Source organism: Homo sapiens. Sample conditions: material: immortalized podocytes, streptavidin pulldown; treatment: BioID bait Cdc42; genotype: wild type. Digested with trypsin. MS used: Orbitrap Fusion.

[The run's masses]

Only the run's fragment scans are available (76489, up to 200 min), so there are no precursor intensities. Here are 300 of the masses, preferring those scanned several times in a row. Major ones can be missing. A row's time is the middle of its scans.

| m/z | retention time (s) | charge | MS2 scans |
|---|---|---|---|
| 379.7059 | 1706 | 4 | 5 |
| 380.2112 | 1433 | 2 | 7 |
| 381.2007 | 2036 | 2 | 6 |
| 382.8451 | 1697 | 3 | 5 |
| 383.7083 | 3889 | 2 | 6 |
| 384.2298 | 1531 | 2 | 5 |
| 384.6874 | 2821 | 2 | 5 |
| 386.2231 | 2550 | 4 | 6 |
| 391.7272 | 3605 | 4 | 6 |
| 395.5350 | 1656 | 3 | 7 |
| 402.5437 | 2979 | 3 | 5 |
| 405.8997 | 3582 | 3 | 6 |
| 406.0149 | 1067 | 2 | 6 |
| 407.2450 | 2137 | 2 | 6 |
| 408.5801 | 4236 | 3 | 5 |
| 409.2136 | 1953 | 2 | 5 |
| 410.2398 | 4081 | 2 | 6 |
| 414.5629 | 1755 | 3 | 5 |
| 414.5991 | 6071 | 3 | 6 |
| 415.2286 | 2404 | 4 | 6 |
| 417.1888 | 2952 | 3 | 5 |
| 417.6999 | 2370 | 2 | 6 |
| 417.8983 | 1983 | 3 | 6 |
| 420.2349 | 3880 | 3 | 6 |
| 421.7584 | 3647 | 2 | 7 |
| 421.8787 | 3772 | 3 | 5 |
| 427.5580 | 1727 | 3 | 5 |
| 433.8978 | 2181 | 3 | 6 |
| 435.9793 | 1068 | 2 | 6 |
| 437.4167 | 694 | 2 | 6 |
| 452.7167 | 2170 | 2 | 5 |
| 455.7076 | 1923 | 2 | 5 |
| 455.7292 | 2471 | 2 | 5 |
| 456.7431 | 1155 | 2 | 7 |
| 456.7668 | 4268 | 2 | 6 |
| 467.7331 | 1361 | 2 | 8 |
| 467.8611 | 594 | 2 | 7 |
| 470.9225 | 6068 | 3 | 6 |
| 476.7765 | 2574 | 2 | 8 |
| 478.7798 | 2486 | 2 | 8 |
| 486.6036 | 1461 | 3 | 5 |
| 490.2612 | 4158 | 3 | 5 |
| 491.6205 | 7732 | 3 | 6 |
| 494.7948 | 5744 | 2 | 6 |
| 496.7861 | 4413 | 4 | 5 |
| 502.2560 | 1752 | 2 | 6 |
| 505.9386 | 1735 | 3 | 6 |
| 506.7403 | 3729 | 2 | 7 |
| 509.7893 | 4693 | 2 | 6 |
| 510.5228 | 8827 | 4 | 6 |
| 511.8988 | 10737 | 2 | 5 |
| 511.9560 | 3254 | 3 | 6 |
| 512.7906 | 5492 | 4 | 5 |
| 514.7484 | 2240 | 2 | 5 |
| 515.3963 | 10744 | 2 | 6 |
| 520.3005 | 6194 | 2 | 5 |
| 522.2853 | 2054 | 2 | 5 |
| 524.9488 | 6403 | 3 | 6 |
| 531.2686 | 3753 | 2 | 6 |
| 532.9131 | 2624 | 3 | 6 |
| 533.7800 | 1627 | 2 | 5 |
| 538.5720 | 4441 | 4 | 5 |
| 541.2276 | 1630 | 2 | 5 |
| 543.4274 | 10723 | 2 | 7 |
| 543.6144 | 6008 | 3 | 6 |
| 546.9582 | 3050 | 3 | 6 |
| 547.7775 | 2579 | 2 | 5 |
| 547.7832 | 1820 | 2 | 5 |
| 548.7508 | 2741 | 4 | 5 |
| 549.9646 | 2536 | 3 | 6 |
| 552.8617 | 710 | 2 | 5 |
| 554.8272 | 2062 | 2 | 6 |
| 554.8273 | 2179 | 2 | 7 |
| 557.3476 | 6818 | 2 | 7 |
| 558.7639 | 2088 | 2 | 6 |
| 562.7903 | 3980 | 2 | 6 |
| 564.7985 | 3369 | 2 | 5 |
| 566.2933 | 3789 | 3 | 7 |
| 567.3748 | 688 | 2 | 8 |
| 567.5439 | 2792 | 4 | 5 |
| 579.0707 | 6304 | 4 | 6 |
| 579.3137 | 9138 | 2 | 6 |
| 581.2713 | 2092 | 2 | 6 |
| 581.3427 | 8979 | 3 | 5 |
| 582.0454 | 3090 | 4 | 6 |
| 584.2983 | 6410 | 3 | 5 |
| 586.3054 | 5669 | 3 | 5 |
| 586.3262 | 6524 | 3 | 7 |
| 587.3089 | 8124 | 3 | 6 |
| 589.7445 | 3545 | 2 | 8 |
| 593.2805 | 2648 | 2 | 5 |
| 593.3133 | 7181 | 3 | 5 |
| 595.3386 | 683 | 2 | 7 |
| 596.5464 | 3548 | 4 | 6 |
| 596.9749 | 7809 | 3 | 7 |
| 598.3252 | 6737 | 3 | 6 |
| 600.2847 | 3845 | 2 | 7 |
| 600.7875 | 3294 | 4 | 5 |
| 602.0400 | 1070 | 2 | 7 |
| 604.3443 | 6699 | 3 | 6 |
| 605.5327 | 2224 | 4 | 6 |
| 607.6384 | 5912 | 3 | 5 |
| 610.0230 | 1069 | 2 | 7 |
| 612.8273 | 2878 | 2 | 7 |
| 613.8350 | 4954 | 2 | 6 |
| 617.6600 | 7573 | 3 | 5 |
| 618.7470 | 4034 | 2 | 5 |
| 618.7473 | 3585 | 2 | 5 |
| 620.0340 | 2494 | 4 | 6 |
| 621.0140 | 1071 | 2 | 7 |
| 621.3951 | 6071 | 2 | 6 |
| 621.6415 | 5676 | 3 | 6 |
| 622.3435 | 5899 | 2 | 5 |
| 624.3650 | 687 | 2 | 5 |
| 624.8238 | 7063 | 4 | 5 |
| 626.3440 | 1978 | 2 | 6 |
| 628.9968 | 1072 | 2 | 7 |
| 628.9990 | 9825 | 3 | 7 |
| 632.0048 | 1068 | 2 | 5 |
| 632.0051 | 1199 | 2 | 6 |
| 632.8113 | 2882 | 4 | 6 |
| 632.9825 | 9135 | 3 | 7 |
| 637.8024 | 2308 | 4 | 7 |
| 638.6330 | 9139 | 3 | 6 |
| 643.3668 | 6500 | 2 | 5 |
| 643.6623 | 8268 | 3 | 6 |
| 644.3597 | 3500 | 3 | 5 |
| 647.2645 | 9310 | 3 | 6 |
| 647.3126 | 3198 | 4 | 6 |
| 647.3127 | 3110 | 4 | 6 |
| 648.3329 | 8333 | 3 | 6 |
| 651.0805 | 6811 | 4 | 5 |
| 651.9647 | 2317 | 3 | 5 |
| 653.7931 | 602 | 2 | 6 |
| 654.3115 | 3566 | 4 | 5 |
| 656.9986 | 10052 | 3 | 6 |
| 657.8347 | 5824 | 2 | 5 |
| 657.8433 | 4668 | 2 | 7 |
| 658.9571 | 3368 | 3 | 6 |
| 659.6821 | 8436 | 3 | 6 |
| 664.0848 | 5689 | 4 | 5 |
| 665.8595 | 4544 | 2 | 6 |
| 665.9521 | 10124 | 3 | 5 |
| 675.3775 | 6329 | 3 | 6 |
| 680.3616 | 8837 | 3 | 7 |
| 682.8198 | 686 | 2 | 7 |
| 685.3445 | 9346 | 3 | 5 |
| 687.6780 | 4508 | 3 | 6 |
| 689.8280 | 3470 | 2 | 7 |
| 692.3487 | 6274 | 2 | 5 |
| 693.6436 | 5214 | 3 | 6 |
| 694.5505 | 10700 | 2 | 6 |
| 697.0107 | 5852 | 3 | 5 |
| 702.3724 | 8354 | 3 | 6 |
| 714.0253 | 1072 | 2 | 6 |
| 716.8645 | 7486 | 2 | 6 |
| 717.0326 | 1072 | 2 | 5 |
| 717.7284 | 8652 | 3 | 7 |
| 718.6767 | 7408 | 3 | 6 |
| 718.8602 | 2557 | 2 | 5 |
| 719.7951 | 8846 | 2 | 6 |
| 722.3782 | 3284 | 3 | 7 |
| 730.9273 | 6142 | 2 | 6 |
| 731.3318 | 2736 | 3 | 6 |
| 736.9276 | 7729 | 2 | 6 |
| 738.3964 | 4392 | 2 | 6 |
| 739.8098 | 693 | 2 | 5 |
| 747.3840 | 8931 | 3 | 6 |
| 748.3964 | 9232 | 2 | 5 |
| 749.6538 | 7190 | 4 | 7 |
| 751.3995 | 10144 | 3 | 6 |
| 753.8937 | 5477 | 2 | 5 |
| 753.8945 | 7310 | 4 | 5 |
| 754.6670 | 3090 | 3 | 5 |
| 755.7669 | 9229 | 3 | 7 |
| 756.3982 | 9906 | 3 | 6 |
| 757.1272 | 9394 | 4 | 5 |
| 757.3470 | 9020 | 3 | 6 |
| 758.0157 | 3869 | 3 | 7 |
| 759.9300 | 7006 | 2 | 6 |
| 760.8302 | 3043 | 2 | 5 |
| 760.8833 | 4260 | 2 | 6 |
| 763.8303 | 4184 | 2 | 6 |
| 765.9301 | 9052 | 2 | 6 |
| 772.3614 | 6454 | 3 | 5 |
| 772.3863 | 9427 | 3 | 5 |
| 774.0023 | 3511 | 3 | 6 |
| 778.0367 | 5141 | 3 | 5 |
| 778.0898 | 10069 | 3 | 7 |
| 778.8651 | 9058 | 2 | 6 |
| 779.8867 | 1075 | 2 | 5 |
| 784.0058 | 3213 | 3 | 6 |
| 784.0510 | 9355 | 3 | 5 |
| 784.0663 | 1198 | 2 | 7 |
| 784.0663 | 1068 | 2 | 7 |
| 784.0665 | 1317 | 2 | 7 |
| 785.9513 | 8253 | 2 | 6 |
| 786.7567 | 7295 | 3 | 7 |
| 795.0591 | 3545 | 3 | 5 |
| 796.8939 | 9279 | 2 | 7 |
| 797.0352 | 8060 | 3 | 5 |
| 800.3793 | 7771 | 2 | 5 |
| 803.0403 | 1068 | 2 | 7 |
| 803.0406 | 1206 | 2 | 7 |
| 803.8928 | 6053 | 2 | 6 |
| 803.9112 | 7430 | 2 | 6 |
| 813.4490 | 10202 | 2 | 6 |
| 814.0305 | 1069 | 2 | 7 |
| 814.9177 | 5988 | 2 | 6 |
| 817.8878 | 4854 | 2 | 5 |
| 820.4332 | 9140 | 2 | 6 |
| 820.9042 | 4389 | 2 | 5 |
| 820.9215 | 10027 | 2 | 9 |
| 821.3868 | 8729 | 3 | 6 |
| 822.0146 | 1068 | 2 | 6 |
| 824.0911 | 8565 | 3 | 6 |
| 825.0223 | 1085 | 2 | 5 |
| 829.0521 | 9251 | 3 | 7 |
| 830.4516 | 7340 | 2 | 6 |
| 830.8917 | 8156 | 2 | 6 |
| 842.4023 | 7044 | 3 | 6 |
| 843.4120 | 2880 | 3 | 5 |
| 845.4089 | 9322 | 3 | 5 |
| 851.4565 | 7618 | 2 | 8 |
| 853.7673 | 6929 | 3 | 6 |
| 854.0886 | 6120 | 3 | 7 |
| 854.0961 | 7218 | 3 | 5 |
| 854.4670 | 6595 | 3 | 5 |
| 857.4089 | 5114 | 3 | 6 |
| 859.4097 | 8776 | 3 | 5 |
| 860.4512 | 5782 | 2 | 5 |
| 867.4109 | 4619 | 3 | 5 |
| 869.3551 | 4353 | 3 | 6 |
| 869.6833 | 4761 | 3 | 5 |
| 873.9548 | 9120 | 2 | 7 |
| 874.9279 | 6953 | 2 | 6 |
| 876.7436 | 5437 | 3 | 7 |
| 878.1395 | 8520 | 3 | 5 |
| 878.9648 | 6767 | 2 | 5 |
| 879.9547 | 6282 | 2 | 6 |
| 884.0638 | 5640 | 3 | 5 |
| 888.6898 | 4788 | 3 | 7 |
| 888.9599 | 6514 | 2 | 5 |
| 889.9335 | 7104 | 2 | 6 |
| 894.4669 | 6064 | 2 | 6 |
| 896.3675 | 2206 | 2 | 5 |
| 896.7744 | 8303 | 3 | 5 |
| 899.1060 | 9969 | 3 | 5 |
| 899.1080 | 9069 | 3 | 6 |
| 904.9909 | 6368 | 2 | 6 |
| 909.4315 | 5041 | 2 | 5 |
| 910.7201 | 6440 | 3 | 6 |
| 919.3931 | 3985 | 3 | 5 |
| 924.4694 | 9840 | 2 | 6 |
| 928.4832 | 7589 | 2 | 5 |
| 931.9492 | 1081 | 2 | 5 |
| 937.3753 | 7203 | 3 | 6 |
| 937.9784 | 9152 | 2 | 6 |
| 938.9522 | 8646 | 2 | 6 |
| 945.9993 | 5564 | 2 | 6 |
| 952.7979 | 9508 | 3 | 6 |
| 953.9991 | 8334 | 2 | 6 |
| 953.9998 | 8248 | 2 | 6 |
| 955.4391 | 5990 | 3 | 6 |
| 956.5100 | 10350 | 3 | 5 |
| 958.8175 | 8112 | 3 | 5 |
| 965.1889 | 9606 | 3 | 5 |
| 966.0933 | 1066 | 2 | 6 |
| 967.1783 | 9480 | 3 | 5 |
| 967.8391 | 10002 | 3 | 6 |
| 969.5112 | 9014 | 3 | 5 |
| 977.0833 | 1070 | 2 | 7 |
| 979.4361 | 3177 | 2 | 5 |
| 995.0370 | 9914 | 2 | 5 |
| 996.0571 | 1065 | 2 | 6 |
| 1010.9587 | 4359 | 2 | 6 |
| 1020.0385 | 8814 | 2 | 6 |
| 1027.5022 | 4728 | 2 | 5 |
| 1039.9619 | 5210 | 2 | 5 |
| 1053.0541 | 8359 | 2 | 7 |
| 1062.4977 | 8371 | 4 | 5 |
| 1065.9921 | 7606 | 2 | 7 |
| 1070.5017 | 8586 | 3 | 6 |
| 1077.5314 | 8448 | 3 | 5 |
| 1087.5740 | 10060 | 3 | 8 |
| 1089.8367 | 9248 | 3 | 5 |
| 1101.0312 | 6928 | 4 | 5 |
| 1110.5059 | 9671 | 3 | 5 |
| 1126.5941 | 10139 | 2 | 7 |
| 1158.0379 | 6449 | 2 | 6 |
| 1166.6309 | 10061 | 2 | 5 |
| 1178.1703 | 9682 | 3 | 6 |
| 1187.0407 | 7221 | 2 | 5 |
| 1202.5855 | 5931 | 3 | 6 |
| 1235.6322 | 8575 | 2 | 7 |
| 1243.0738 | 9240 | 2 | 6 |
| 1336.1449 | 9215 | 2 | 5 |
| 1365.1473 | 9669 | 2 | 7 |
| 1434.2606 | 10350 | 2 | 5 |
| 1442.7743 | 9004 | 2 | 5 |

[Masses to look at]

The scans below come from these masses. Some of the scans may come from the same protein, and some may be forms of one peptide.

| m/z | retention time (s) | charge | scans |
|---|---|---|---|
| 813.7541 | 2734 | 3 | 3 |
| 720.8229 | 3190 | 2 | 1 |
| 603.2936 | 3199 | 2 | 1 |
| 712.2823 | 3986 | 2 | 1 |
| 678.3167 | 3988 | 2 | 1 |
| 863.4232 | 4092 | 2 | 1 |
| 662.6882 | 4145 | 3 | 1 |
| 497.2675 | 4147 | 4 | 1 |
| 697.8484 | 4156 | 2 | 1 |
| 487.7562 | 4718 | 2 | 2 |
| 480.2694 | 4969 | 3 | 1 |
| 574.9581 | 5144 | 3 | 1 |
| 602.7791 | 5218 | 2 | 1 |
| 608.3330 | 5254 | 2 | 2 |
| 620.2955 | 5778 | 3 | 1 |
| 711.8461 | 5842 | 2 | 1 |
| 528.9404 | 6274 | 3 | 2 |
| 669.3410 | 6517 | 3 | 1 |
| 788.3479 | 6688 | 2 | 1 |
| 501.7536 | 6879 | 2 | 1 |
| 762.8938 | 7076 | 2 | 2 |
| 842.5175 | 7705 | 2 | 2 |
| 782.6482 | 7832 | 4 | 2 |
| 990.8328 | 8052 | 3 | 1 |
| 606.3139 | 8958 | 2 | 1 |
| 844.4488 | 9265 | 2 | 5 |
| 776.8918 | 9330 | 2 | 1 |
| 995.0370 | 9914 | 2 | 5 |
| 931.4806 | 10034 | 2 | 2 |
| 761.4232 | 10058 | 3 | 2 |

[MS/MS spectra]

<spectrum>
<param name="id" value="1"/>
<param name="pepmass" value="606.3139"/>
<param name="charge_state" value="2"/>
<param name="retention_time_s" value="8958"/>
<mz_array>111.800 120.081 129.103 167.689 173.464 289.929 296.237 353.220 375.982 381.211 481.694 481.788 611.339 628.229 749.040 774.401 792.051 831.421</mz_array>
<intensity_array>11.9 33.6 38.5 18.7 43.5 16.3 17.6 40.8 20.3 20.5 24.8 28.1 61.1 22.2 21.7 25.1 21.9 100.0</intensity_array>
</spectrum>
Sequences that fit:
  (pyro)-QLGVGYFAFAR (strong)
From: Coiled-coil domain-containing protein 174 (CCDC174, Q6PII3)
Peak assignments: 120.081 = F immonium, 353.220 = a4+, 381.211 = b4+, 611.339 = y5+, 774.401 = y6+, 831.421 = y7+

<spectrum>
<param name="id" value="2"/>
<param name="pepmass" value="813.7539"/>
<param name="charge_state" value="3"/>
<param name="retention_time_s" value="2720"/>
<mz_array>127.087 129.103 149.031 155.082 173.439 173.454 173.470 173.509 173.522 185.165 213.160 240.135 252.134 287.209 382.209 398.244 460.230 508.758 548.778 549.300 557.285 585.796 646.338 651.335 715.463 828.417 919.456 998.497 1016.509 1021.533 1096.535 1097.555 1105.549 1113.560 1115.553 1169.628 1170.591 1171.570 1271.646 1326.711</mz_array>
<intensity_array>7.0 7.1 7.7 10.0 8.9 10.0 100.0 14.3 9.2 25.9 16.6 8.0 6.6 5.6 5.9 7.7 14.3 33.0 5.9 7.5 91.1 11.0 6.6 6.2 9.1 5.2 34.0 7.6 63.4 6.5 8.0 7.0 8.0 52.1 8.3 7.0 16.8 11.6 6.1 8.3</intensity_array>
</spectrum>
Sequences that fit:
  VLGQSSSKPAAAATGPPPGNTSSTQK (strong)
From: Activity-dependent neuroprotector homeobox protein (ADNP, Q9H2P0)
Peak assignments: 127.087 = internal GP-CO, 129.103 = y1-H2O+, 155.082 = internal GP, 185.165 = a2+, 213.160 = b2+, 240.135 = internal PAA, 382.209 = internal PAAAA, 398.244 = b4+, 460.230 = y9++, 508.758 = y10++, 548.778 = y11-NH3++, 549.300 = b12++, 557.285 = y11++, 585.796 = y12++, 651.335 = y6+, 919.456 = y9+, 998.497 = y10-H2O+, 1016.509 = y10+, 1096.535 = y11-NH3+, 1105.549 = y24-NH3++, 1113.560 = y11+, 1170.591 = y12+, 1271.646 = y13+, 1326.711 = b15+

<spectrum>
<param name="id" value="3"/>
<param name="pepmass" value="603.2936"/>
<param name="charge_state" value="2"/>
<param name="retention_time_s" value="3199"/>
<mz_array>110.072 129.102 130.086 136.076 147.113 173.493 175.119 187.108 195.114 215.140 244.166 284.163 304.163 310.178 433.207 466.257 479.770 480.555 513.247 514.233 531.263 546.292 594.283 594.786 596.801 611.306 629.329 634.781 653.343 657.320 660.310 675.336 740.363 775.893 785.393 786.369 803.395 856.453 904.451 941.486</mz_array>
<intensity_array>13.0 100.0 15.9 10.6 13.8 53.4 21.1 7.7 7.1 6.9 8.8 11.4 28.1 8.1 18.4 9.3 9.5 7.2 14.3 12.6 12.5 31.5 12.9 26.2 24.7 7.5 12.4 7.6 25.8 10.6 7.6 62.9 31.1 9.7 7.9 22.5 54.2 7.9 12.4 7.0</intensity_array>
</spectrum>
Sequences that fit:
  (pyro)-QYKQEIEER (very strong)
From: Ankyrin repeat domain-containing protein 26 (ANKRD26, Q9UPS8)
Peak assignments: 136.076 = Y immonium, 175.119 = y1+, 304.163 = y2+, 433.207 = y3+, 466.257 = y7++, 513.247 = b4-H2O+, 514.233 = b4-NH3+, 531.263 = b4+, 546.292 = y4+, 594.283 = parent-H2O++, 594.786 = parent-NH3++, 657.320 = y5-H2O+, 660.310 = b5+, 675.336 = y5+, 785.393 = y6-H2O+, 786.369 = y6-NH3+, 803.395 = y6+

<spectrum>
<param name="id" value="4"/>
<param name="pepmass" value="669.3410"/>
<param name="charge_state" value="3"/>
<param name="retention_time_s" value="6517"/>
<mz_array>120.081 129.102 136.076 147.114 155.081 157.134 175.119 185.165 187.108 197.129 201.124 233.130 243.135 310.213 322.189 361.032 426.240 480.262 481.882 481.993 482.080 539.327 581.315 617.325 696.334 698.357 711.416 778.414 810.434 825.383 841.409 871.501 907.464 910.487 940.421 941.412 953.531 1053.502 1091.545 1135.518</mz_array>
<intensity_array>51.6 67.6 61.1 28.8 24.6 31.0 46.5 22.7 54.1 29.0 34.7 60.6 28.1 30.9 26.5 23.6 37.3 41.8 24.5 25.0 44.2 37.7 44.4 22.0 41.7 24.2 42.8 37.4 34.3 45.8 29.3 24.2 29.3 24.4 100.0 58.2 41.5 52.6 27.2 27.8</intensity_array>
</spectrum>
Sequences that fit:
  K(cm)VPGVTAIELDEDTGTFR (moderate)
From: RNA-binding protein FXR1 (FXR1, P51114), if the peptide is right
Peak assignments: 120.081 = F immonium, 175.119 = y1+, 322.189 = y2+, 426.240 = internal PGVTA, 480.262 = y4+, 539.327 = b5+, 581.315 = y5+, 696.334 = y6+, 711.416 = b7+, 825.383 = y7+, 907.464 = b17-H2O++, 940.421 = y8+, 953.531 = b9+, 1053.502 = y9+

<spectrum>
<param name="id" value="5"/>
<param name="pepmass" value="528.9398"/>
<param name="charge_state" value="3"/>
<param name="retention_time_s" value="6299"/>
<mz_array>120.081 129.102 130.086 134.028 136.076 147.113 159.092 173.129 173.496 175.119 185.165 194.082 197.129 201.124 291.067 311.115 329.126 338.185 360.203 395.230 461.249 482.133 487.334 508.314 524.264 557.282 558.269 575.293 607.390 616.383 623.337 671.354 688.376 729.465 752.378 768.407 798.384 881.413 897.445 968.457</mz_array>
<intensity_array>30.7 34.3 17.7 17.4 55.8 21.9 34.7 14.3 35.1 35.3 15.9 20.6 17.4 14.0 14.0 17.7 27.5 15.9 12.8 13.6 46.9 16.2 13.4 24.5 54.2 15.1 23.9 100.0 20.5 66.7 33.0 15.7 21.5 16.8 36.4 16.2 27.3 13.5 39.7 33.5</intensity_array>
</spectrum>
Sequences that fit:
  VPPSLLC(cm)EINTNAR (very strong)
From: p21-activated protein kinase-interacting protein 1 (PAK1IP1, Q9NWT1)
Peak assignments: 175.119 = y1+, 197.129 = b2+, 360.203 = y3+, 395.230 = internal PPSL, 461.249 = y4+, 508.314 = internal PPSLL, 557.282 = y5-H2O+, 558.269 = y5-NH3+, 575.293 = y5+, 607.390 = b6+, 671.354 = y6-NH3+, 688.376 = y6+, 768.407 = b7+, 897.445 = b8+
Likely also present: IAGDYVSEEVWYR [z=3] - 338.185 = y2+, 524.264 = y3+, 623.337 = y4+, 752.378 = y5+, 968.457 = y7+

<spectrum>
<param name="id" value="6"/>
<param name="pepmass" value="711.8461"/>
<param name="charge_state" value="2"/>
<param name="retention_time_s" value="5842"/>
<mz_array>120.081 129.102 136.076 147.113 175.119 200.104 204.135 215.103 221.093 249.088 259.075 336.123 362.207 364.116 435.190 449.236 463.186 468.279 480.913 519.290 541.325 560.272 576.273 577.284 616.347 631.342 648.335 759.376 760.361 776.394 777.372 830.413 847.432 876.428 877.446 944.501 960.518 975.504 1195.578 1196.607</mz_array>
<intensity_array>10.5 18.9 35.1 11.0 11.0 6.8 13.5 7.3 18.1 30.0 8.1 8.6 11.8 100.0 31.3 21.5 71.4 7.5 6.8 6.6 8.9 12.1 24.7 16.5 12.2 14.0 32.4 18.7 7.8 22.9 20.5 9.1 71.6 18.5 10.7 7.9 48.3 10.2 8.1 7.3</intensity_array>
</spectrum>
Sequences that fit:
  (fo)-GYDVIAQAQSGTGK (strong)
From: Eukaryotic initiation factor 4A-I (EIF4A1, P60842) (or a close relative)
Peak assignments: 129.102 = y1-H2O+, 136.076 = Y immonium, 147.113 = y1+, 200.104 = internal AQ, 204.135 = y2+, 215.103 = internal DV, 221.093 = a2+, 249.088 = b2+, 336.123 = a3+, 362.207 = y4+, 364.116 = b3+, 435.190 = a4+, 449.236 = y5+, 463.186 = b4+, 560.272 = y6-NH3+, 576.273 = b5+, 648.335 = y7+, 759.376 = y8-NH3+, 776.394 = y8+, 830.413 = y9-NH3+, 847.432 = y9+, 960.518 = y10+

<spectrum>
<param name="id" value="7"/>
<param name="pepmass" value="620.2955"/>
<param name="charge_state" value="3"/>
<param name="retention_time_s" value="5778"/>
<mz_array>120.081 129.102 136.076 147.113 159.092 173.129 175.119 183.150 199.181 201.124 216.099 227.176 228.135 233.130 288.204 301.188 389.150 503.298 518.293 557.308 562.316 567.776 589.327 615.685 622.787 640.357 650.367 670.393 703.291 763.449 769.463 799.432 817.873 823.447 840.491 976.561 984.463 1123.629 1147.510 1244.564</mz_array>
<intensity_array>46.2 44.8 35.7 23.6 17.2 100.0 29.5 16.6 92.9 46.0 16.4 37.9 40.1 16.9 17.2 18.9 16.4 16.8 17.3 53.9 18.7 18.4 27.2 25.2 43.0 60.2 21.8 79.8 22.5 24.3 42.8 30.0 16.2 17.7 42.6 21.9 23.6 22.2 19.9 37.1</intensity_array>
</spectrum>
Sequences that fit:
  ILLNC(cm)PYC(cm)TFNADKK (strong)
From: Activity-dependent neuroprotector homeobox protein (ADNP, Q9H2P0)
Peak assignments: 120.081 = F immonium, 129.102 = y1-H2O+, 136.076 = Y immonium, 147.113 = y1+, 199.181 = a2+, 227.176 = b2+, 389.150 = internal LNC(cm), 557.308 = y5-H2O+, 622.787 = y10++, 703.291 = y11++, 1147.510 = y9+, 1244.564 = y10+

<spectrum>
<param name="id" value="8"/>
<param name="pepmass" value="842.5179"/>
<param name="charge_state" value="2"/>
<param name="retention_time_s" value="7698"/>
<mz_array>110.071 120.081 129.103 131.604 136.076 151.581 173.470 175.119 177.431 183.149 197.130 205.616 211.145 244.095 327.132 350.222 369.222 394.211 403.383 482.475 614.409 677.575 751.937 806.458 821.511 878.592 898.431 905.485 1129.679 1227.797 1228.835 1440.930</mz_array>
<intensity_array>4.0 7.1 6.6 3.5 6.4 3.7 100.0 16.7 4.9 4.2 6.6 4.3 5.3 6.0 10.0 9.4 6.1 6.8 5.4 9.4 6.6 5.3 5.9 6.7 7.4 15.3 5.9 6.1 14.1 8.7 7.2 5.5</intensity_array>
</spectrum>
Sequences that fit:
  (pyro)-QQSLPLRPIIPLVAR (strong)
From: TBC1 domain family member 22B (TBC1D22B, Q9NU19)
Peak assignments: 175.119 = y1+, 327.132 = b3+, 614.409 = y11-NH3++, 806.458 = b7+, 878.592 = y8+, 1129.679 = b10+, 1227.797 = y11-NH3+

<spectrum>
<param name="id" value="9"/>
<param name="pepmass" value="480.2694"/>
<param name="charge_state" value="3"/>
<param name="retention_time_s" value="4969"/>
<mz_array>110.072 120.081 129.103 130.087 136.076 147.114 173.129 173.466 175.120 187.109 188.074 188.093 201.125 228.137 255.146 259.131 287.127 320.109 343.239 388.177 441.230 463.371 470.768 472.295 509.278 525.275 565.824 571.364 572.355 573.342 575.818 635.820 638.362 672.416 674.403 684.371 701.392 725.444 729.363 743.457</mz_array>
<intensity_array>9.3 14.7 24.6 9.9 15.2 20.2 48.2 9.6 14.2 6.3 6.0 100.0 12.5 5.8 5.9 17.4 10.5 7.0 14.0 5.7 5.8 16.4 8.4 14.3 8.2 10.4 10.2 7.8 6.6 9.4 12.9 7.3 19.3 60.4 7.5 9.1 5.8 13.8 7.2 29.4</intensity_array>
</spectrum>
Sequences that fit: no peptide assigned

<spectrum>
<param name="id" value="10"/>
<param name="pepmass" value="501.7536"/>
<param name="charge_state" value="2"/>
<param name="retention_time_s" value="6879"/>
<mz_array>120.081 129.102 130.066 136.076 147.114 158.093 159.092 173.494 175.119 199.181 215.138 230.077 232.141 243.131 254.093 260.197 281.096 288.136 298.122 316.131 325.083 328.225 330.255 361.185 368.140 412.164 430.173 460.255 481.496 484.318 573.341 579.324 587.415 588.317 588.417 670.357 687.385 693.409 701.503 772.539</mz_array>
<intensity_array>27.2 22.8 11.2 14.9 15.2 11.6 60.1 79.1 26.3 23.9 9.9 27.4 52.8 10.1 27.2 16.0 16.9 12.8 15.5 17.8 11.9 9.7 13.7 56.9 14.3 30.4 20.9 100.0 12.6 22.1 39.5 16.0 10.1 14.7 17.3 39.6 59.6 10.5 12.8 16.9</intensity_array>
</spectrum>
Sequences that fit:
  (fo)-TWNLVEGR (strong)
From: p21-activated protein kinase-interacting protein 1 (PAK1IP1, Q9NWT1)
Peak assignments: 158.093 = y1-NH3+, 159.092 = W immonium, 175.119 = y1+, 232.141 = y2+, 288.136 = a2+, 298.122 = b2-H2O+, 316.131 = b2+, 361.185 = y3+, 412.164 = b3-H2O+, 430.173 = b3+, 460.255 = y4+, 573.341 = y5+, 670.357 = y6-NH3+, 687.385 = y6+

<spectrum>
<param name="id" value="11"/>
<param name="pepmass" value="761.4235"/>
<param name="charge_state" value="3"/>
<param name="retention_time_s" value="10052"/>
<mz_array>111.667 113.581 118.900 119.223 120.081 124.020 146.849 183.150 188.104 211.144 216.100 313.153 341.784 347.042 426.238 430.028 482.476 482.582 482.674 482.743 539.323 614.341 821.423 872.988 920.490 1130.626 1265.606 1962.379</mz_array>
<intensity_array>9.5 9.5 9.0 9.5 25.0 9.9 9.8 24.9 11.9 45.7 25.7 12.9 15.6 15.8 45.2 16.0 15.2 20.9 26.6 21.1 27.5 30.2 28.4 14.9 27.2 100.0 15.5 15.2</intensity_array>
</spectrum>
Sequences that fit:
  TNPLIPLFQQPLVQEIFER (strong)
From: TBC1 domain family member 22B (TBC1D22B, Q9NU19)
Peak assignments: 120.081 = F immonium, 183.150 = internal PL-CO, 188.104 = a2+, 211.144 = internal PL, 216.100 = b2+, 313.153 = b3+, 426.238 = b4+, 539.323 = b5+, 821.423 = y6+, 920.490 = y7+, 1130.626 = y9+

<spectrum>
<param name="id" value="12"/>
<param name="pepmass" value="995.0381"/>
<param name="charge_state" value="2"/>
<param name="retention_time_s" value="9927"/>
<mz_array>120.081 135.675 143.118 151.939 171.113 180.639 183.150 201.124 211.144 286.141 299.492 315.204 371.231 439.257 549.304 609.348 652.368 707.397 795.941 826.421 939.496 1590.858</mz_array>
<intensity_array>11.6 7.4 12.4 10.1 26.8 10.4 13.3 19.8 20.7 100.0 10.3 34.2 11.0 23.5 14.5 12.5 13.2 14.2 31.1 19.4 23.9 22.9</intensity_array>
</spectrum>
Sequences that fit:
  GLDIPLLDNVINYSFPAK (strong)
From: ATP-dependent RNA helicase DDX54 (DDX54, Q8TDD1)
Peak assignments: 120.081 = F immonium, 143.118 = a2+, 171.113 = b2+, 183.150 = internal IP-CO, 201.124 = y2-NH3+, 211.144 = internal IP, 286.141 = b3+, 315.204 = y3+, 439.257 = internal LDIP, 549.304 = y5+, 652.368 = internal PLLDNV, 939.496 = y8+, 1590.858 = y14+

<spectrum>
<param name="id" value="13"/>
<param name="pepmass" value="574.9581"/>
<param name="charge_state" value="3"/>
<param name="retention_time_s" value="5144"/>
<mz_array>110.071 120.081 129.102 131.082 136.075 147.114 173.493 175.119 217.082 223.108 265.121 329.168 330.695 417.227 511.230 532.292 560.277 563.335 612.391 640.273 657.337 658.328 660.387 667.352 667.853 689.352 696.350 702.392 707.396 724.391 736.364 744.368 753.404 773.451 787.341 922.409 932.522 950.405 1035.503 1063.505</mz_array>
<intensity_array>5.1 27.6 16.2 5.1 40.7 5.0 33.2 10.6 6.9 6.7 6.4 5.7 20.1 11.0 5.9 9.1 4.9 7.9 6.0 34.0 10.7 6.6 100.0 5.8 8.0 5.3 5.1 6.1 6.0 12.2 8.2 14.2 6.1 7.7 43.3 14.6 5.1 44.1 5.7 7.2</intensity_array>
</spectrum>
Sequences that fit:
  (pyro)-QRDQEFYIPYRPK (very strong)
From: ATP-dependent RNA helicase DDX54 (DDX54, Q8TDD1)
Peak assignments: 120.081 = F immonium, 129.102 = y1-H2O+, 136.075 = Y immonium, 147.114 = y1+, 330.695 = y5++, 417.227 = internal PYR, 511.230 = b4+, 563.335 = y4+, 640.273 = b5+, 660.387 = y5+, 787.341 = b6+, 922.409 = a7+, 950.405 = b7+

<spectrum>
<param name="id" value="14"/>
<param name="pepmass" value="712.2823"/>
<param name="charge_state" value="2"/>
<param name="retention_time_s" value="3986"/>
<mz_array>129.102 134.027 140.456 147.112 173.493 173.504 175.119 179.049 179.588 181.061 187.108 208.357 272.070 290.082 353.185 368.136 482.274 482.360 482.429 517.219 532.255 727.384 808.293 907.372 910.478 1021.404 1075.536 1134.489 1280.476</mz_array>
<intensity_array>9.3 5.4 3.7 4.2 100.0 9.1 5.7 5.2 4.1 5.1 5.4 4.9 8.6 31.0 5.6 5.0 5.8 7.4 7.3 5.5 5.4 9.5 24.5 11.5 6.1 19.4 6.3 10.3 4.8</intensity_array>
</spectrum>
Sequences that fit:
  C(cm)QLNVC(cm)DNENR (very strong)
From: Ankyrin repeat domain-containing protein 26 (ANKRD26, Q9UPS8)
Peak assignments: 134.027 = a1+, 175.119 = y1+, 272.070 = b2-H2O+, 290.082 = b2+, 532.255 = y4+, 808.293 = y6+, 1021.404 = y8+, 1134.489 = y9+

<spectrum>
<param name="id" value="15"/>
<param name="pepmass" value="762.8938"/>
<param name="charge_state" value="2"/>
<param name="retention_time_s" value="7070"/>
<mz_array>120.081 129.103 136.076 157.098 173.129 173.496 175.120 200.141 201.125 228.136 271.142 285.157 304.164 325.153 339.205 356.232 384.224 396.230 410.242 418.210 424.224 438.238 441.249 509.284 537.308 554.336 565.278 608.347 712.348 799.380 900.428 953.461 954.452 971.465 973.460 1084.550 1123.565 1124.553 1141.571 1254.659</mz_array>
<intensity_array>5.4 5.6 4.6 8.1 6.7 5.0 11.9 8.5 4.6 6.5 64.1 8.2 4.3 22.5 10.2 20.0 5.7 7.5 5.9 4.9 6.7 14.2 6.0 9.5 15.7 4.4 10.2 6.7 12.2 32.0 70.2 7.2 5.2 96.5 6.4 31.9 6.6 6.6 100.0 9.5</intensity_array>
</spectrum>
Sequences that fit:
  VGNLGLATSFFNER (very strong)
From: ATP-dependent RNA helicase DDX3X (DDX3X, O00571)
Peak assignments: 120.081 = F immonium, 129.103 = a2+, 157.098 = b2+, 175.120 = y1+, 200.141 = internal NL-CO, 228.136 = internal NL, 271.142 = b3+, 285.157 = internal GNL, 304.164 = y2+, 356.232 = a4+, 384.224 = b4+, 418.210 = y3+, 424.224 = b5-NH3+, 441.249 = b5+, 537.308 = b6-NH3+, 554.336 = b6+, 565.278 = y4+, 608.347 = b7-NH3+, 712.348 = y5+, 799.380 = y6+, 900.428 = y7+, 953.461 = y8-H2O+, 971.465 = y8+, 1084.550 = y9+, 1123.565 = y10-H2O+, 1124.553 = y10-NH3+, 1141.571 = y10+, 1254.659 = y11+

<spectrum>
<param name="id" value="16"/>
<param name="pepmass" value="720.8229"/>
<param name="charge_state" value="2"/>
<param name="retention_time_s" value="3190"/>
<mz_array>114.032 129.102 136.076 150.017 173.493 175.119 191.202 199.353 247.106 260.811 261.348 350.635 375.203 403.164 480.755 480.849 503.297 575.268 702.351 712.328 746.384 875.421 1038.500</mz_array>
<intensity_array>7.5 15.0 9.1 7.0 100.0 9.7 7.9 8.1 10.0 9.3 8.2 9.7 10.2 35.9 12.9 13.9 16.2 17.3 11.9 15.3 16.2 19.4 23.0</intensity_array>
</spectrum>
Sequences that fit:
  (pyro)-QYQYENEKAER (very strong)
From: Ankyrin repeat domain-containing protein 26 (ANKRD26, Q9UPS8)
Peak assignments: 136.076 = Y immonium, 175.119 = y1+, 247.106 = a2+, 375.203 = y3+, 403.164 = b3+, 503.297 = y4+, 575.268 = y9-NH3++, 712.328 = parent-NH3++, 746.384 = y6+, 875.421 = y7+, 1038.500 = y8+

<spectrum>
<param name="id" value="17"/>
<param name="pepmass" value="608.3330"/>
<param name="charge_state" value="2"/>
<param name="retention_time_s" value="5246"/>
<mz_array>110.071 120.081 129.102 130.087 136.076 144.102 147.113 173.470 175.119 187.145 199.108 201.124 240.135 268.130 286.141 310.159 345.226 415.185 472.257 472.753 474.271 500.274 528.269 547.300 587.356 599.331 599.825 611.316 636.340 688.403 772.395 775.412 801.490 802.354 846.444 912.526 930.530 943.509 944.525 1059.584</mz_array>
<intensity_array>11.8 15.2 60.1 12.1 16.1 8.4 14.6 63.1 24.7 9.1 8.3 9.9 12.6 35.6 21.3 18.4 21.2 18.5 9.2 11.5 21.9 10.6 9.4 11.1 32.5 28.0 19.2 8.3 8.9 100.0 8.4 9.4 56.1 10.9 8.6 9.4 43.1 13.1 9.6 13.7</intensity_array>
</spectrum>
Sequences that fit:
  (fo)-KEELTLEGIR (weak)
  K(fo)EELTLEGIR (very weak)
The doubt is over which residue is modified.
From: Eukaryotic initiation factor 4A-I (EIF4A1, P60842)
Peak assignments, taking the likeliest candidate: 129.102 = a1+, 175.119 = y1+, 268.130 = b2-H2O+, 286.141 = b2+, 345.226 = y3+, 415.185 = b3+, 474.271 = y4+, 500.274 = a4+, 528.269 = b4+, 587.356 = y5+, 599.331 = parent-H2O++, 599.825 = parent-NH3++, 688.403 = y6+, 801.490 = y7+, 912.526 = y8-H2O+, 930.530 = y8+, 1059.584 = y9+

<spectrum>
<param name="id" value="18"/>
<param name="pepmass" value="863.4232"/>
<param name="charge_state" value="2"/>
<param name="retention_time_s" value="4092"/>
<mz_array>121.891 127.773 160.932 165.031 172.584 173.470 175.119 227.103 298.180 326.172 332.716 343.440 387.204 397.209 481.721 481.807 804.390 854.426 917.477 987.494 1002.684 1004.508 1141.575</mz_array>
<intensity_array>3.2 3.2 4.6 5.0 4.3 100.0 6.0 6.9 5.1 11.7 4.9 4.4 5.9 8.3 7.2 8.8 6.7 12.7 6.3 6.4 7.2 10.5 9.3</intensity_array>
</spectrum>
Sequences that fit:
  (fo)-TPVASTHSISSAATPDR (strong)
From: MAP/microtubule affinity-regulating kinase 3 (MARK3, P27448)
Peak assignments: 175.119 = y1+, 227.103 = b2+, 298.180 = a3+, 326.172 = b3+, 387.204 = y3+, 397.209 = b4+, 804.390 = y8+, 854.426 = parent-H2O++, 917.477 = y9+, 987.494 = y10-NH3+, 1004.508 = y10+, 1141.575 = y11+

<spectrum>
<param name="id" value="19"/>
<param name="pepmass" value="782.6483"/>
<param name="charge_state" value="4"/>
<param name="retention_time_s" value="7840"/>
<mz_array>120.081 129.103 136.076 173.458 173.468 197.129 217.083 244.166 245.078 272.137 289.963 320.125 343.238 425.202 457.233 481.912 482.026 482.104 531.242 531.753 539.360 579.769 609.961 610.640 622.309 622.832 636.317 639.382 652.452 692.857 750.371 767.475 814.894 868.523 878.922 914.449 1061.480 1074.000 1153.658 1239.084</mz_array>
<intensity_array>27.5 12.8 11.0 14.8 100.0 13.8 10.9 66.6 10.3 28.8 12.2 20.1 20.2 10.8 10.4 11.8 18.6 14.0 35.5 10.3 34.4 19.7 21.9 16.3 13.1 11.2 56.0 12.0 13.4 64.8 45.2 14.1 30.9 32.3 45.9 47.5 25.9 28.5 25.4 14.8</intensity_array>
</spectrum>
Sequences that fit:
  RN(deam)GAAGPHSPDPLLDEQAFGDLTDLPVVPK (strong)
From: Cdc42 effector protein 4 (CDC42EP4, Q9H3Q1)
Peak assignments: 120.081 = F immonium, 129.103 = y1-H2O+, 197.129 = internal PV, 217.083 = internal TD, 244.166 = y2+, 245.078 = internal DE, 272.137 = b2+, 320.125 = internal FGD, 343.238 = y3+, 425.202 = b9++, 531.242 = b11++, 539.360 = y5+, 579.769 = b12++, 609.961 = b18+++, 636.317 = b13++, 652.452 = y6+, 692.857 = b14++, 750.371 = b15++, 767.475 = y7+, 814.894 = b16++, 868.523 = y8+, 878.922 = b17++, 914.449 = b18++, 1061.480 = b11+, 1074.000 = b21++, 1153.658 = y11+

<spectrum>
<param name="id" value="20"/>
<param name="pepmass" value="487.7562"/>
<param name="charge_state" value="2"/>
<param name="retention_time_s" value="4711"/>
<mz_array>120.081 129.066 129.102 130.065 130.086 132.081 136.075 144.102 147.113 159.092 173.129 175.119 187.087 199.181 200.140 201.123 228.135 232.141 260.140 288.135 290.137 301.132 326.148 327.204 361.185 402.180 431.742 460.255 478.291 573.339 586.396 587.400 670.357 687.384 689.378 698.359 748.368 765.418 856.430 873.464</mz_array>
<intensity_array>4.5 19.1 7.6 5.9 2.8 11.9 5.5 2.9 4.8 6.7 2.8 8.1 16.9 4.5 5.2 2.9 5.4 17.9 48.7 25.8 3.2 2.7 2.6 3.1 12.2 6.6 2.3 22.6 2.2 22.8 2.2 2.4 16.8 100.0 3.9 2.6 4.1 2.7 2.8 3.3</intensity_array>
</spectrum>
Against scan 10, this peptide measures about 27.99 Da lighter. Recurring here: scan 10's y1+, y2+, y3+, y4+, y5+ and y6+. Shifted by that mass: scan 10's b2+ to 288.135, b3+ to 402.180.
Sequences that fit:
  TWNLVEGR (very strong)
From: p21-activated protein kinase-interacting protein 1 (PAK1IP1, Q9NWT1)
Peak assignments: 159.092 = W immonium, 175.119 = y1+, 200.140 = internal NL-CO, 228.135 = internal NL, 232.141 = y2+, 260.140 = a2+, 288.135 = b2+, 301.132 = internal WN, 327.204 = internal NLV, 361.185 = y3+, 402.180 = b3+, 460.255 = y4+, 573.339 = y5+, 670.357 = y6-NH3+, 687.384 = y6+, 856.430 = y7-NH3+, 873.464 = y7+

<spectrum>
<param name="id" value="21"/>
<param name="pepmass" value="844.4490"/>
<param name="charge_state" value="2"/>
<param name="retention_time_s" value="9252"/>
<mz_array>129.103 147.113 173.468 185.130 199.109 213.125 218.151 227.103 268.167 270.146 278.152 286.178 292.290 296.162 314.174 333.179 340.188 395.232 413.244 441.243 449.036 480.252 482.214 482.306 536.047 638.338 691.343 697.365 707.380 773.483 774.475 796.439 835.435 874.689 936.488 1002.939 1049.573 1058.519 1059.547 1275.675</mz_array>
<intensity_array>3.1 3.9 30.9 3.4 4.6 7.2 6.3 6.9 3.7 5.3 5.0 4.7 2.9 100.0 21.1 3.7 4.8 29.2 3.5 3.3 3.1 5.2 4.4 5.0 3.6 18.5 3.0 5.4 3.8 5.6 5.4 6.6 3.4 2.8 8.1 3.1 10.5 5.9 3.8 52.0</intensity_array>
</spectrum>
Sequences that fit: no peptide assigned

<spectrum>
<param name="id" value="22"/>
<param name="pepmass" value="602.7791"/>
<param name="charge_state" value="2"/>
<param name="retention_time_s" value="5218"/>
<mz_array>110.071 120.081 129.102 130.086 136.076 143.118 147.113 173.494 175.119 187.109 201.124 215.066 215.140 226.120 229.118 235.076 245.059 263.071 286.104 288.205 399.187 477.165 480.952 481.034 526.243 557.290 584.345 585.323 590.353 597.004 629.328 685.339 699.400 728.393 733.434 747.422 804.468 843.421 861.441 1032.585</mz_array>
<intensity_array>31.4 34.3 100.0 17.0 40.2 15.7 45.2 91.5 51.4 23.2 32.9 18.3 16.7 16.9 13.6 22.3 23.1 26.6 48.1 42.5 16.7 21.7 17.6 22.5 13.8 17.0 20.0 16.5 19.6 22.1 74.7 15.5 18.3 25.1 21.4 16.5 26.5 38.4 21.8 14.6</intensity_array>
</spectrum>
Sequences that fit:
  C(cm)TVDVPEDLR (very strong)
From: RNA-binding protein FXR1 (FXR1, P51114)
Peak assignments: 175.119 = y1+, 235.076 = a2+, 245.059 = b2-H2O+, 263.071 = b2+, 288.205 = y2+, 477.165 = b4+, 629.328 = y5+, 728.393 = y6+, 843.421 = y7+

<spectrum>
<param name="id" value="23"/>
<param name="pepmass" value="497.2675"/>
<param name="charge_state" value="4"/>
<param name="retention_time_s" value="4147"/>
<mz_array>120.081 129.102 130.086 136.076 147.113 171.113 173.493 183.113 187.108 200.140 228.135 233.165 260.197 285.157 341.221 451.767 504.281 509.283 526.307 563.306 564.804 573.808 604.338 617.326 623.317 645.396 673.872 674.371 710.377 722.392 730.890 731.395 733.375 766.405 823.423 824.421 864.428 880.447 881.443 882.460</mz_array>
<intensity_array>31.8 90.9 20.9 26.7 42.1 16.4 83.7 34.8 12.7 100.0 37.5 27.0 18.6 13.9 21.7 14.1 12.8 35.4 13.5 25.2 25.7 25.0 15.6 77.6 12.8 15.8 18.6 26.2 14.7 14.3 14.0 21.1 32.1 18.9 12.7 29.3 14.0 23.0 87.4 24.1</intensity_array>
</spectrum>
Sequences that fit:
  NLLNANLSEDEKEQLKK (very strong)
From: Ankyrin repeat domain-containing protein 26 (ANKRD26, Q9UPS8)
Peak assignments: 129.102 = y1-H2O+, 130.086 = y1-NH3+, 147.113 = y1+, 200.140 = a2+, 228.135 = b2+, 341.221 = b3+, 451.767 = y7++, 509.283 = y8++, 526.307 = b5+, 564.804 = y9-H2O++, 573.808 = y9++, 617.326 = y10++, 623.317 = b6-NH3+, 645.396 = y5+, 673.872 = y11++, 674.371 = y11++ isotope, 730.890 = y12++, 731.395 = y12++ isotope, 766.405 = y13++, 823.423 = y14++
Likely also present: IGNFSTDIK [z=2] - 171.113 = b2+, 260.197 = y2+, 285.157 = b3+, 563.306 = y5+, 710.377 = y6+, 824.421 = y7+, 881.443 = y8+

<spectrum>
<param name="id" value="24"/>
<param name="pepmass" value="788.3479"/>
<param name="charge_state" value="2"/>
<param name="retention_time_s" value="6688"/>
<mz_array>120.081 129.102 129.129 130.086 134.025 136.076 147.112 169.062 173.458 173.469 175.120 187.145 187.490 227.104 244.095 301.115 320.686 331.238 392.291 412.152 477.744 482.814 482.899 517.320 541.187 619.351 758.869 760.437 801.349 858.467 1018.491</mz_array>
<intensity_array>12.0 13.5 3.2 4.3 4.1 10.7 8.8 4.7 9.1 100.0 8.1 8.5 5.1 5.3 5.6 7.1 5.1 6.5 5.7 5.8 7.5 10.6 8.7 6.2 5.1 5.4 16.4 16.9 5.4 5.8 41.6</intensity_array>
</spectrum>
Sequences that fit:
  ANDQEPC(cm)GWWLAK (strong)
From: RNA-binding protein FXR1 (FXR1, P51114)
Peak assignments: 129.102 = y1-H2O+, 130.086 = y1-NH3+, 147.112 = y1+, 169.062 = b2-NH3+, 301.115 = b3+, 331.238 = y3+, 412.152 = b4-NH3+, 517.320 = y4+, 541.187 = b5-NH3+, 801.349 = internal PC(cm)GWWL, 1018.491 = y8+

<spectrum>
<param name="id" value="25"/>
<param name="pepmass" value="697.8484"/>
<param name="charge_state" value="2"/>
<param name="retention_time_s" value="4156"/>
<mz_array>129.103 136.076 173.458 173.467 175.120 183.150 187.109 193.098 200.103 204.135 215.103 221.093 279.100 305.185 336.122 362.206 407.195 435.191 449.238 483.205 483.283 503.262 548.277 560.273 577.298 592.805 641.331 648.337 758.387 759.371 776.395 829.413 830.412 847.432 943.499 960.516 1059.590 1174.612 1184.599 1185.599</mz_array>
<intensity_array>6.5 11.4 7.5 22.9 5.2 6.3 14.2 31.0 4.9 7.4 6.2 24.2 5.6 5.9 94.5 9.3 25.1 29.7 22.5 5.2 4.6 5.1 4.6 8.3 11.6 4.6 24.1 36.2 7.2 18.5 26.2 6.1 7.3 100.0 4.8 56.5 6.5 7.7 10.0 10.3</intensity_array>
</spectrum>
Compared with scan 6, this peptide measures about 28.00 Da lighter. Shared peaks include scan 6's y2+, y4+, y5+, y7+, y8+, y9+ and y10+. Shifted by that mass: that scan's b2+ to 221.093, b3+ to 336.122, b4+ to 435.191, b5+ to 548.277.
Sequences that fit:
  GYDVIAQAQSGTGK (very strong)
From: Eukaryotic initiation factor 4A-I (EIF4A1, P60842) (or a close relative)
Peak assignments: 129.103 = y1-H2O+, 136.076 = Y immonium, 187.109 = y2-NH3+, 193.098 = a2+, 200.103 = internal AQ, 204.135 = y2+, 215.103 = internal DV, 221.093 = b2+, 279.100 = internal YD, 305.185 = y3+, 336.122 = b3+, 362.206 = y4+, 407.195 = a4+, 435.191 = b4+, 449.238 = y5+, 548.277 = b5+, 560.273 = y6-NH3+, 577.298 = y6+, 648.337 = y7+, 758.387 = y8-H2O+, 759.371 = y8-NH3+, 776.395 = y8+, 830.412 = y9-NH3+, 847.432 = y9+, 943.499 = y10-NH3+, 960.516 = y10+, 1059.590 = y11+, 1174.612 = y12+

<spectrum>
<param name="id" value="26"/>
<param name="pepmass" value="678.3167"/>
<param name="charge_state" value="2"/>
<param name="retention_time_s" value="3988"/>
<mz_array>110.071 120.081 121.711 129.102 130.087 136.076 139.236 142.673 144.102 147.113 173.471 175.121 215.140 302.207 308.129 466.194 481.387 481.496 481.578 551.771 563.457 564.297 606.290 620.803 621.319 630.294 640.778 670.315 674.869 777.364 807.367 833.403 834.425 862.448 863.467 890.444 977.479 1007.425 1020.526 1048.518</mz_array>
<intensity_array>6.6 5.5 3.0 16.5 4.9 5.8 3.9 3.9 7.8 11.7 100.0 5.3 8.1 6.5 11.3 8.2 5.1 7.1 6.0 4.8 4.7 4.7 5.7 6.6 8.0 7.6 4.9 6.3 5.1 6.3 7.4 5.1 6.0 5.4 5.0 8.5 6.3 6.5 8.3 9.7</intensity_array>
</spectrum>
Sequences that fit:
  DRTQEFLSAC(cm)K (very strong)
From: Syntaxin-5 (STX5, Q13190)
Peak assignments: 120.081 = F immonium, 129.102 = y1-H2O+, 130.087 = y1-NH3+, 147.113 = y1+, 308.129 = y2+, 466.194 = y4+, 620.803 = y10++, 630.294 = b5+, 777.364 = b6+, 862.448 = a7+, 890.444 = b7+, 977.479 = b8+, 1020.526 = a9+, 1048.518 = b9+

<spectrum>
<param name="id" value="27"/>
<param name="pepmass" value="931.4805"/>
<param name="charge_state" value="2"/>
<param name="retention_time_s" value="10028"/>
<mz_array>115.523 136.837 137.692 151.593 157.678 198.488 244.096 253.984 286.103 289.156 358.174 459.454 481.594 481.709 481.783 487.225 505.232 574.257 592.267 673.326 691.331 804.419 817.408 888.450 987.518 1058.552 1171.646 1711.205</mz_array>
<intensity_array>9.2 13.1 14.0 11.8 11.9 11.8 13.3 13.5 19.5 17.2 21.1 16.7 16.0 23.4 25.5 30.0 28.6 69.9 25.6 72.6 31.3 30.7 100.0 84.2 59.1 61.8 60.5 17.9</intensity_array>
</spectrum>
Sequences that fit:
  (fo)-FLSESVLAVAGDEEVIR (strong)
From: p21-activated protein kinase-interacting protein 1 (PAK1IP1, Q9NWT1)
Peak assignments: 244.096 = internal AGD, 289.156 = b2+, 358.174 = b3-H2O+, 487.225 = b4-H2O+, 505.232 = b4+, 574.257 = b5-H2O+, 592.267 = b5+, 673.326 = b6-H2O+, 691.331 = b6+, 804.419 = b7+, 817.408 = y7+, 888.450 = y8+, 987.518 = y9+, 1058.552 = y10+, 1171.646 = y11+

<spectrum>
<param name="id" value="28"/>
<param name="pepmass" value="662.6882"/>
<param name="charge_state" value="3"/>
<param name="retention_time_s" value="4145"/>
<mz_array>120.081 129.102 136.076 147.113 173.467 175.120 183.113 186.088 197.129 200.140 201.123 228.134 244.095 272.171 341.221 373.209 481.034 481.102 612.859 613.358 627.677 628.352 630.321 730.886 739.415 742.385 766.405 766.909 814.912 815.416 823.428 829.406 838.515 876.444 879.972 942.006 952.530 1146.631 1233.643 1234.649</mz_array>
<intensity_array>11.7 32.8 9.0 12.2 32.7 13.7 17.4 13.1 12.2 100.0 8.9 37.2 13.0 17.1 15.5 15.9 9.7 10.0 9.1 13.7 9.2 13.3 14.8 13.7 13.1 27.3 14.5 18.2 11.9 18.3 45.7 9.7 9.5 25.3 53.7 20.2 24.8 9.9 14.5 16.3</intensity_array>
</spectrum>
Same neutral mass as scan 23, in a different charge state and at about the same time. Shared peaks include scan 23's b2+, b3+, y1+, y12++, y13++ and y14++.
Sequences that fit:
  NLLNANLSEDEKEQLKK (strong)
From: Ankyrin repeat domain-containing protein 26 (ANKRD26, Q9UPS8)
Peak assignments: 129.102 = y1-H2O+, 147.113 = y1+, 183.113 = internal LS-H2O, 186.088 = internal NA, 200.140 = a2+, 201.123 = internal LS, 228.134 = b2+, 341.221 = b3+, 730.886 = y12++, 766.405 = y13++, 766.909 = y13++ isotope, 814.912 = y14-NH3++, 815.416 = y14-NH3++ isotope, 823.428 = y14++, 879.972 = y15++, 1233.643 = y10+, 1234.649 = y10+ isotope

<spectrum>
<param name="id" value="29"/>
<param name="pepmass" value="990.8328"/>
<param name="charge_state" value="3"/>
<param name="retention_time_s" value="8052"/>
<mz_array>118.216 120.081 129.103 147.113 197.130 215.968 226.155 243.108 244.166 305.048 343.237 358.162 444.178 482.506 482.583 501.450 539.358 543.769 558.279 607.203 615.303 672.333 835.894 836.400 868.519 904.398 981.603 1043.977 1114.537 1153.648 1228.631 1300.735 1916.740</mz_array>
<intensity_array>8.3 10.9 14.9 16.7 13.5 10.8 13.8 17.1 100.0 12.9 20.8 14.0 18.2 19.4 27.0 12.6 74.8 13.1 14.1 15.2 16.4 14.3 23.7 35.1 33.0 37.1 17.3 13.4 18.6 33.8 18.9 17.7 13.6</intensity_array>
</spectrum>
Compared with scan 19, the neutral mass is about 157.09 Da lighter. Shared peaks include scan 19's y2+, y3+, y5+, y8+ and y11+. Shifted by that mass, divided by the ion's charge: that scan's b11+ to 904.398 (b10+ here), b18++ to 835.894 (b17++ here).
Sequences that fit:
  NGAAGPHSPDPLLDEQAFGDLTDLPVVPK (strong)
From: Cdc42 effector protein 4 (CDC42EP4, Q9H3Q1)
Peak assignments: 120.081 = F immonium, 129.103 = y1-H2O+, 147.113 = y1+, 197.130 = internal PV, 226.155 = y2-H2O+, 243.108 = b3+, 244.166 = y2+, 343.237 = y3+, 358.162 = internal LDE, 444.178 = internal DEQA, 539.358 = y5+, 835.894 = b17++, 836.400 = b17++ isotope, 868.519 = y8+, 904.398 = b10+, 981.603 = y9+, 1114.537 = b12+, 1153.648 = y11+, 1300.735 = y12+

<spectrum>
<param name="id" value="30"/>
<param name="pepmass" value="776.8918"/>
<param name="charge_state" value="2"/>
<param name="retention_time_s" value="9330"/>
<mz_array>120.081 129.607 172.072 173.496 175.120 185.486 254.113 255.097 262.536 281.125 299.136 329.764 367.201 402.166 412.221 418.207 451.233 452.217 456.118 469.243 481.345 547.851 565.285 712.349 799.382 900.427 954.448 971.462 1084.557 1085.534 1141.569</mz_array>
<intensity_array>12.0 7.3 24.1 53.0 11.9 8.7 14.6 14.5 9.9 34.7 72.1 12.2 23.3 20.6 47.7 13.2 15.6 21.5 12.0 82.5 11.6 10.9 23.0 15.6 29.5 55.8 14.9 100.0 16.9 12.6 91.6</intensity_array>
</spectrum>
Compared with scan 15, this peptide measures about 28.00 Da heavier. The peaks in common include that scan's y1+, y3+, y5+, y6+, y7+, y8+, y9+ and y10+. Shifted by that mass: that scan's b3+ to 299.136, b4+ to 412.221, b5+ to 469.243.
Sequences that fit:
  (fo)-VGNLGLATSFFNER (strong)
From: ATP-dependent RNA helicase DDX3X (DDX3X, O00571)
Peak assignments: 120.081 = F immonium, 172.072 = internal GN, 175.120 = y1+, 281.125 = b3-H2O+, 299.136 = b3+, 412.221 = b4+, 418.207 = y3+, 451.233 = b5-H2O+, 452.217 = b5-NH3+, 469.243 = b5+, 712.349 = y5+, 799.382 = y6+, 900.427 = y7+, 971.462 = y8+, 1084.557 = y9+, 1141.569 = y10+

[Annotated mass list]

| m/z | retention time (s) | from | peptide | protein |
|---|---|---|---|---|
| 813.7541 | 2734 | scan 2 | VLGQSSSKPAAAATGPPPGNTSSTQK | ADNP |
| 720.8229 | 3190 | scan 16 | (pyro)-QYQYENEKAER | ANKRD26 |
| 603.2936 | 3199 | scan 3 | (pyro)-QYKQEIEER | ANKRD26 |
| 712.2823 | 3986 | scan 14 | C(cm)QLNVC(cm)DNENR | ANKRD26 |
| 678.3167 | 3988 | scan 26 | DRTQEFLSAC(cm)K | STX5 |
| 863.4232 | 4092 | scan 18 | (fo)-TPVASTHSISSAATPDR | MARK3 |
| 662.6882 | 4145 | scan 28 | NLLNANLSEDEKEQLKK | ANKRD26 |
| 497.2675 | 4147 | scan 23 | NLLNANLSEDEKEQLKK | ANKRD26 |
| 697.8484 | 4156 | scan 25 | GYDVIAQAQSGTGK | EIF4A1 (or a close relative) |
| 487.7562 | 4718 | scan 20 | TWNLVEGR | PAK1IP1 |
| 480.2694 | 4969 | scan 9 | unlabelled | - |
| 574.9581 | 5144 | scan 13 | (pyro)-QRDQEFYIPYRPK | DDX54 |
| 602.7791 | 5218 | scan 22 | C(cm)TVDVPEDLR | FXR1 |
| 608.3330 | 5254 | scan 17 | (fo)-KEELTLEGIR (site uncertain) | EIF4A1 |
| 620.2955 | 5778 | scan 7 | ILLNC(cm)PYC(cm)TFNADKK | ADNP |
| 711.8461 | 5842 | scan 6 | (fo)-GYDVIAQAQSGTGK | EIF4A1 (or a close relative) |
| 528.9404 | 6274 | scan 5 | VPPSLLC(cm)EINTNAR | PAK1IP1 |
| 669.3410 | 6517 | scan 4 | K(cm)VPGVTAIELDEDTGTFR (uncertain) | FXR1, if the peptide is right |
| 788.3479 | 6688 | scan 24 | ANDQEPC(cm)GWWLAK | FXR1 |
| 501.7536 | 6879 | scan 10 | (fo)-TWNLVEGR | PAK1IP1 |
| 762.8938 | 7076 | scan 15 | VGNLGLATSFFNER | DDX3X |
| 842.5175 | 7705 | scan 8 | (pyro)-QQSLPLRPIIPLVAR | TBC1D22B |
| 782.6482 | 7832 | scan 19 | RN(deam)GAAGPHSPDPLLDEQAFGDLTDLPVVPK | CDC42EP4 |
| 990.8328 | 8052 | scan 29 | NGAAGPHSPDPLLDEQAFGDLTDLPVVPK | CDC42EP4 |
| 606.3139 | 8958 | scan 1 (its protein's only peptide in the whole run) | (pyro)-QLGVGYFAFAR | CCDC174 (rests on one peptide) |
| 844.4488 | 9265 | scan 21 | unlabelled | - |
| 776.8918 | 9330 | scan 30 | (fo)-VGNLGLATSFFNER | DDX3X |
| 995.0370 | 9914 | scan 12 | GLDIPLLDNVINYSFPAK | DDX54 |
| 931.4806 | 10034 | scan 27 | (fo)-FLSESVLAVAGDEEVIR | PAK1IP1 |
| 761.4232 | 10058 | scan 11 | TNPLIPLFQQPLVQEIFER | TBC1D22B |

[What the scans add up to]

- Scans 2 and 7: 2 peptides of Activity-dependent neuroprotector homeobox protein (ADNP, Q9H2P0). These scans cover residues 105-119 and 420-445 of its 1102 residues.
- Scans 3, 14, 16, 23 and 28: 4 peptides of Ankyrin repeat domain-containing protein 26 (ANKRD26, Q9UPS8). These scans cover residues 104-114, 1207-1217, 1318-1334 and 1477-1485 of its 1710 residues.
- Scans 5, 10, 20 and 27: 3 peptides of p21-activated protein kinase-interacting protein 1 (PAK1IP1, Q9NWT1). These scans cover residues 149-156, 212-228 and 282-295 of its 392 residues.
- Scans 6, 17 and 25: 2 peptides of Eukaryotic initiation factor 4A-I (EIF4A1, P60842). These scans cover residues 69-82 and 238-247 of its 406 residues. 1 of the peptides could also come from a close relative.
- Scans 8 and 11: 2 peptides of TBC1 domain family member 22B (TBC1D22B, Q9NU19). These scans cover residues 152-166 and 275-293 of its 505 residues.
- Scans 12 and 13: 2 peptides of ATP-dependent RNA helicase DDX54 (DDX54, Q8TDD1). These scans cover residues 401-418 and 675-687 of its 881 residues.
- Scans 19 and 29: 2 peptides of Cdc42 effector protein 4 (CDC42EP4, Q9H3Q1). These scans cover residues 166-195 of its 356 residues.
- Scans 22 and 24: 2 peptides of RNA-binding protein FXR1 (FXR1, P51114). These scans cover residues 71-83 and 129-138 of its 621 residues. Scan 4 may belong here too.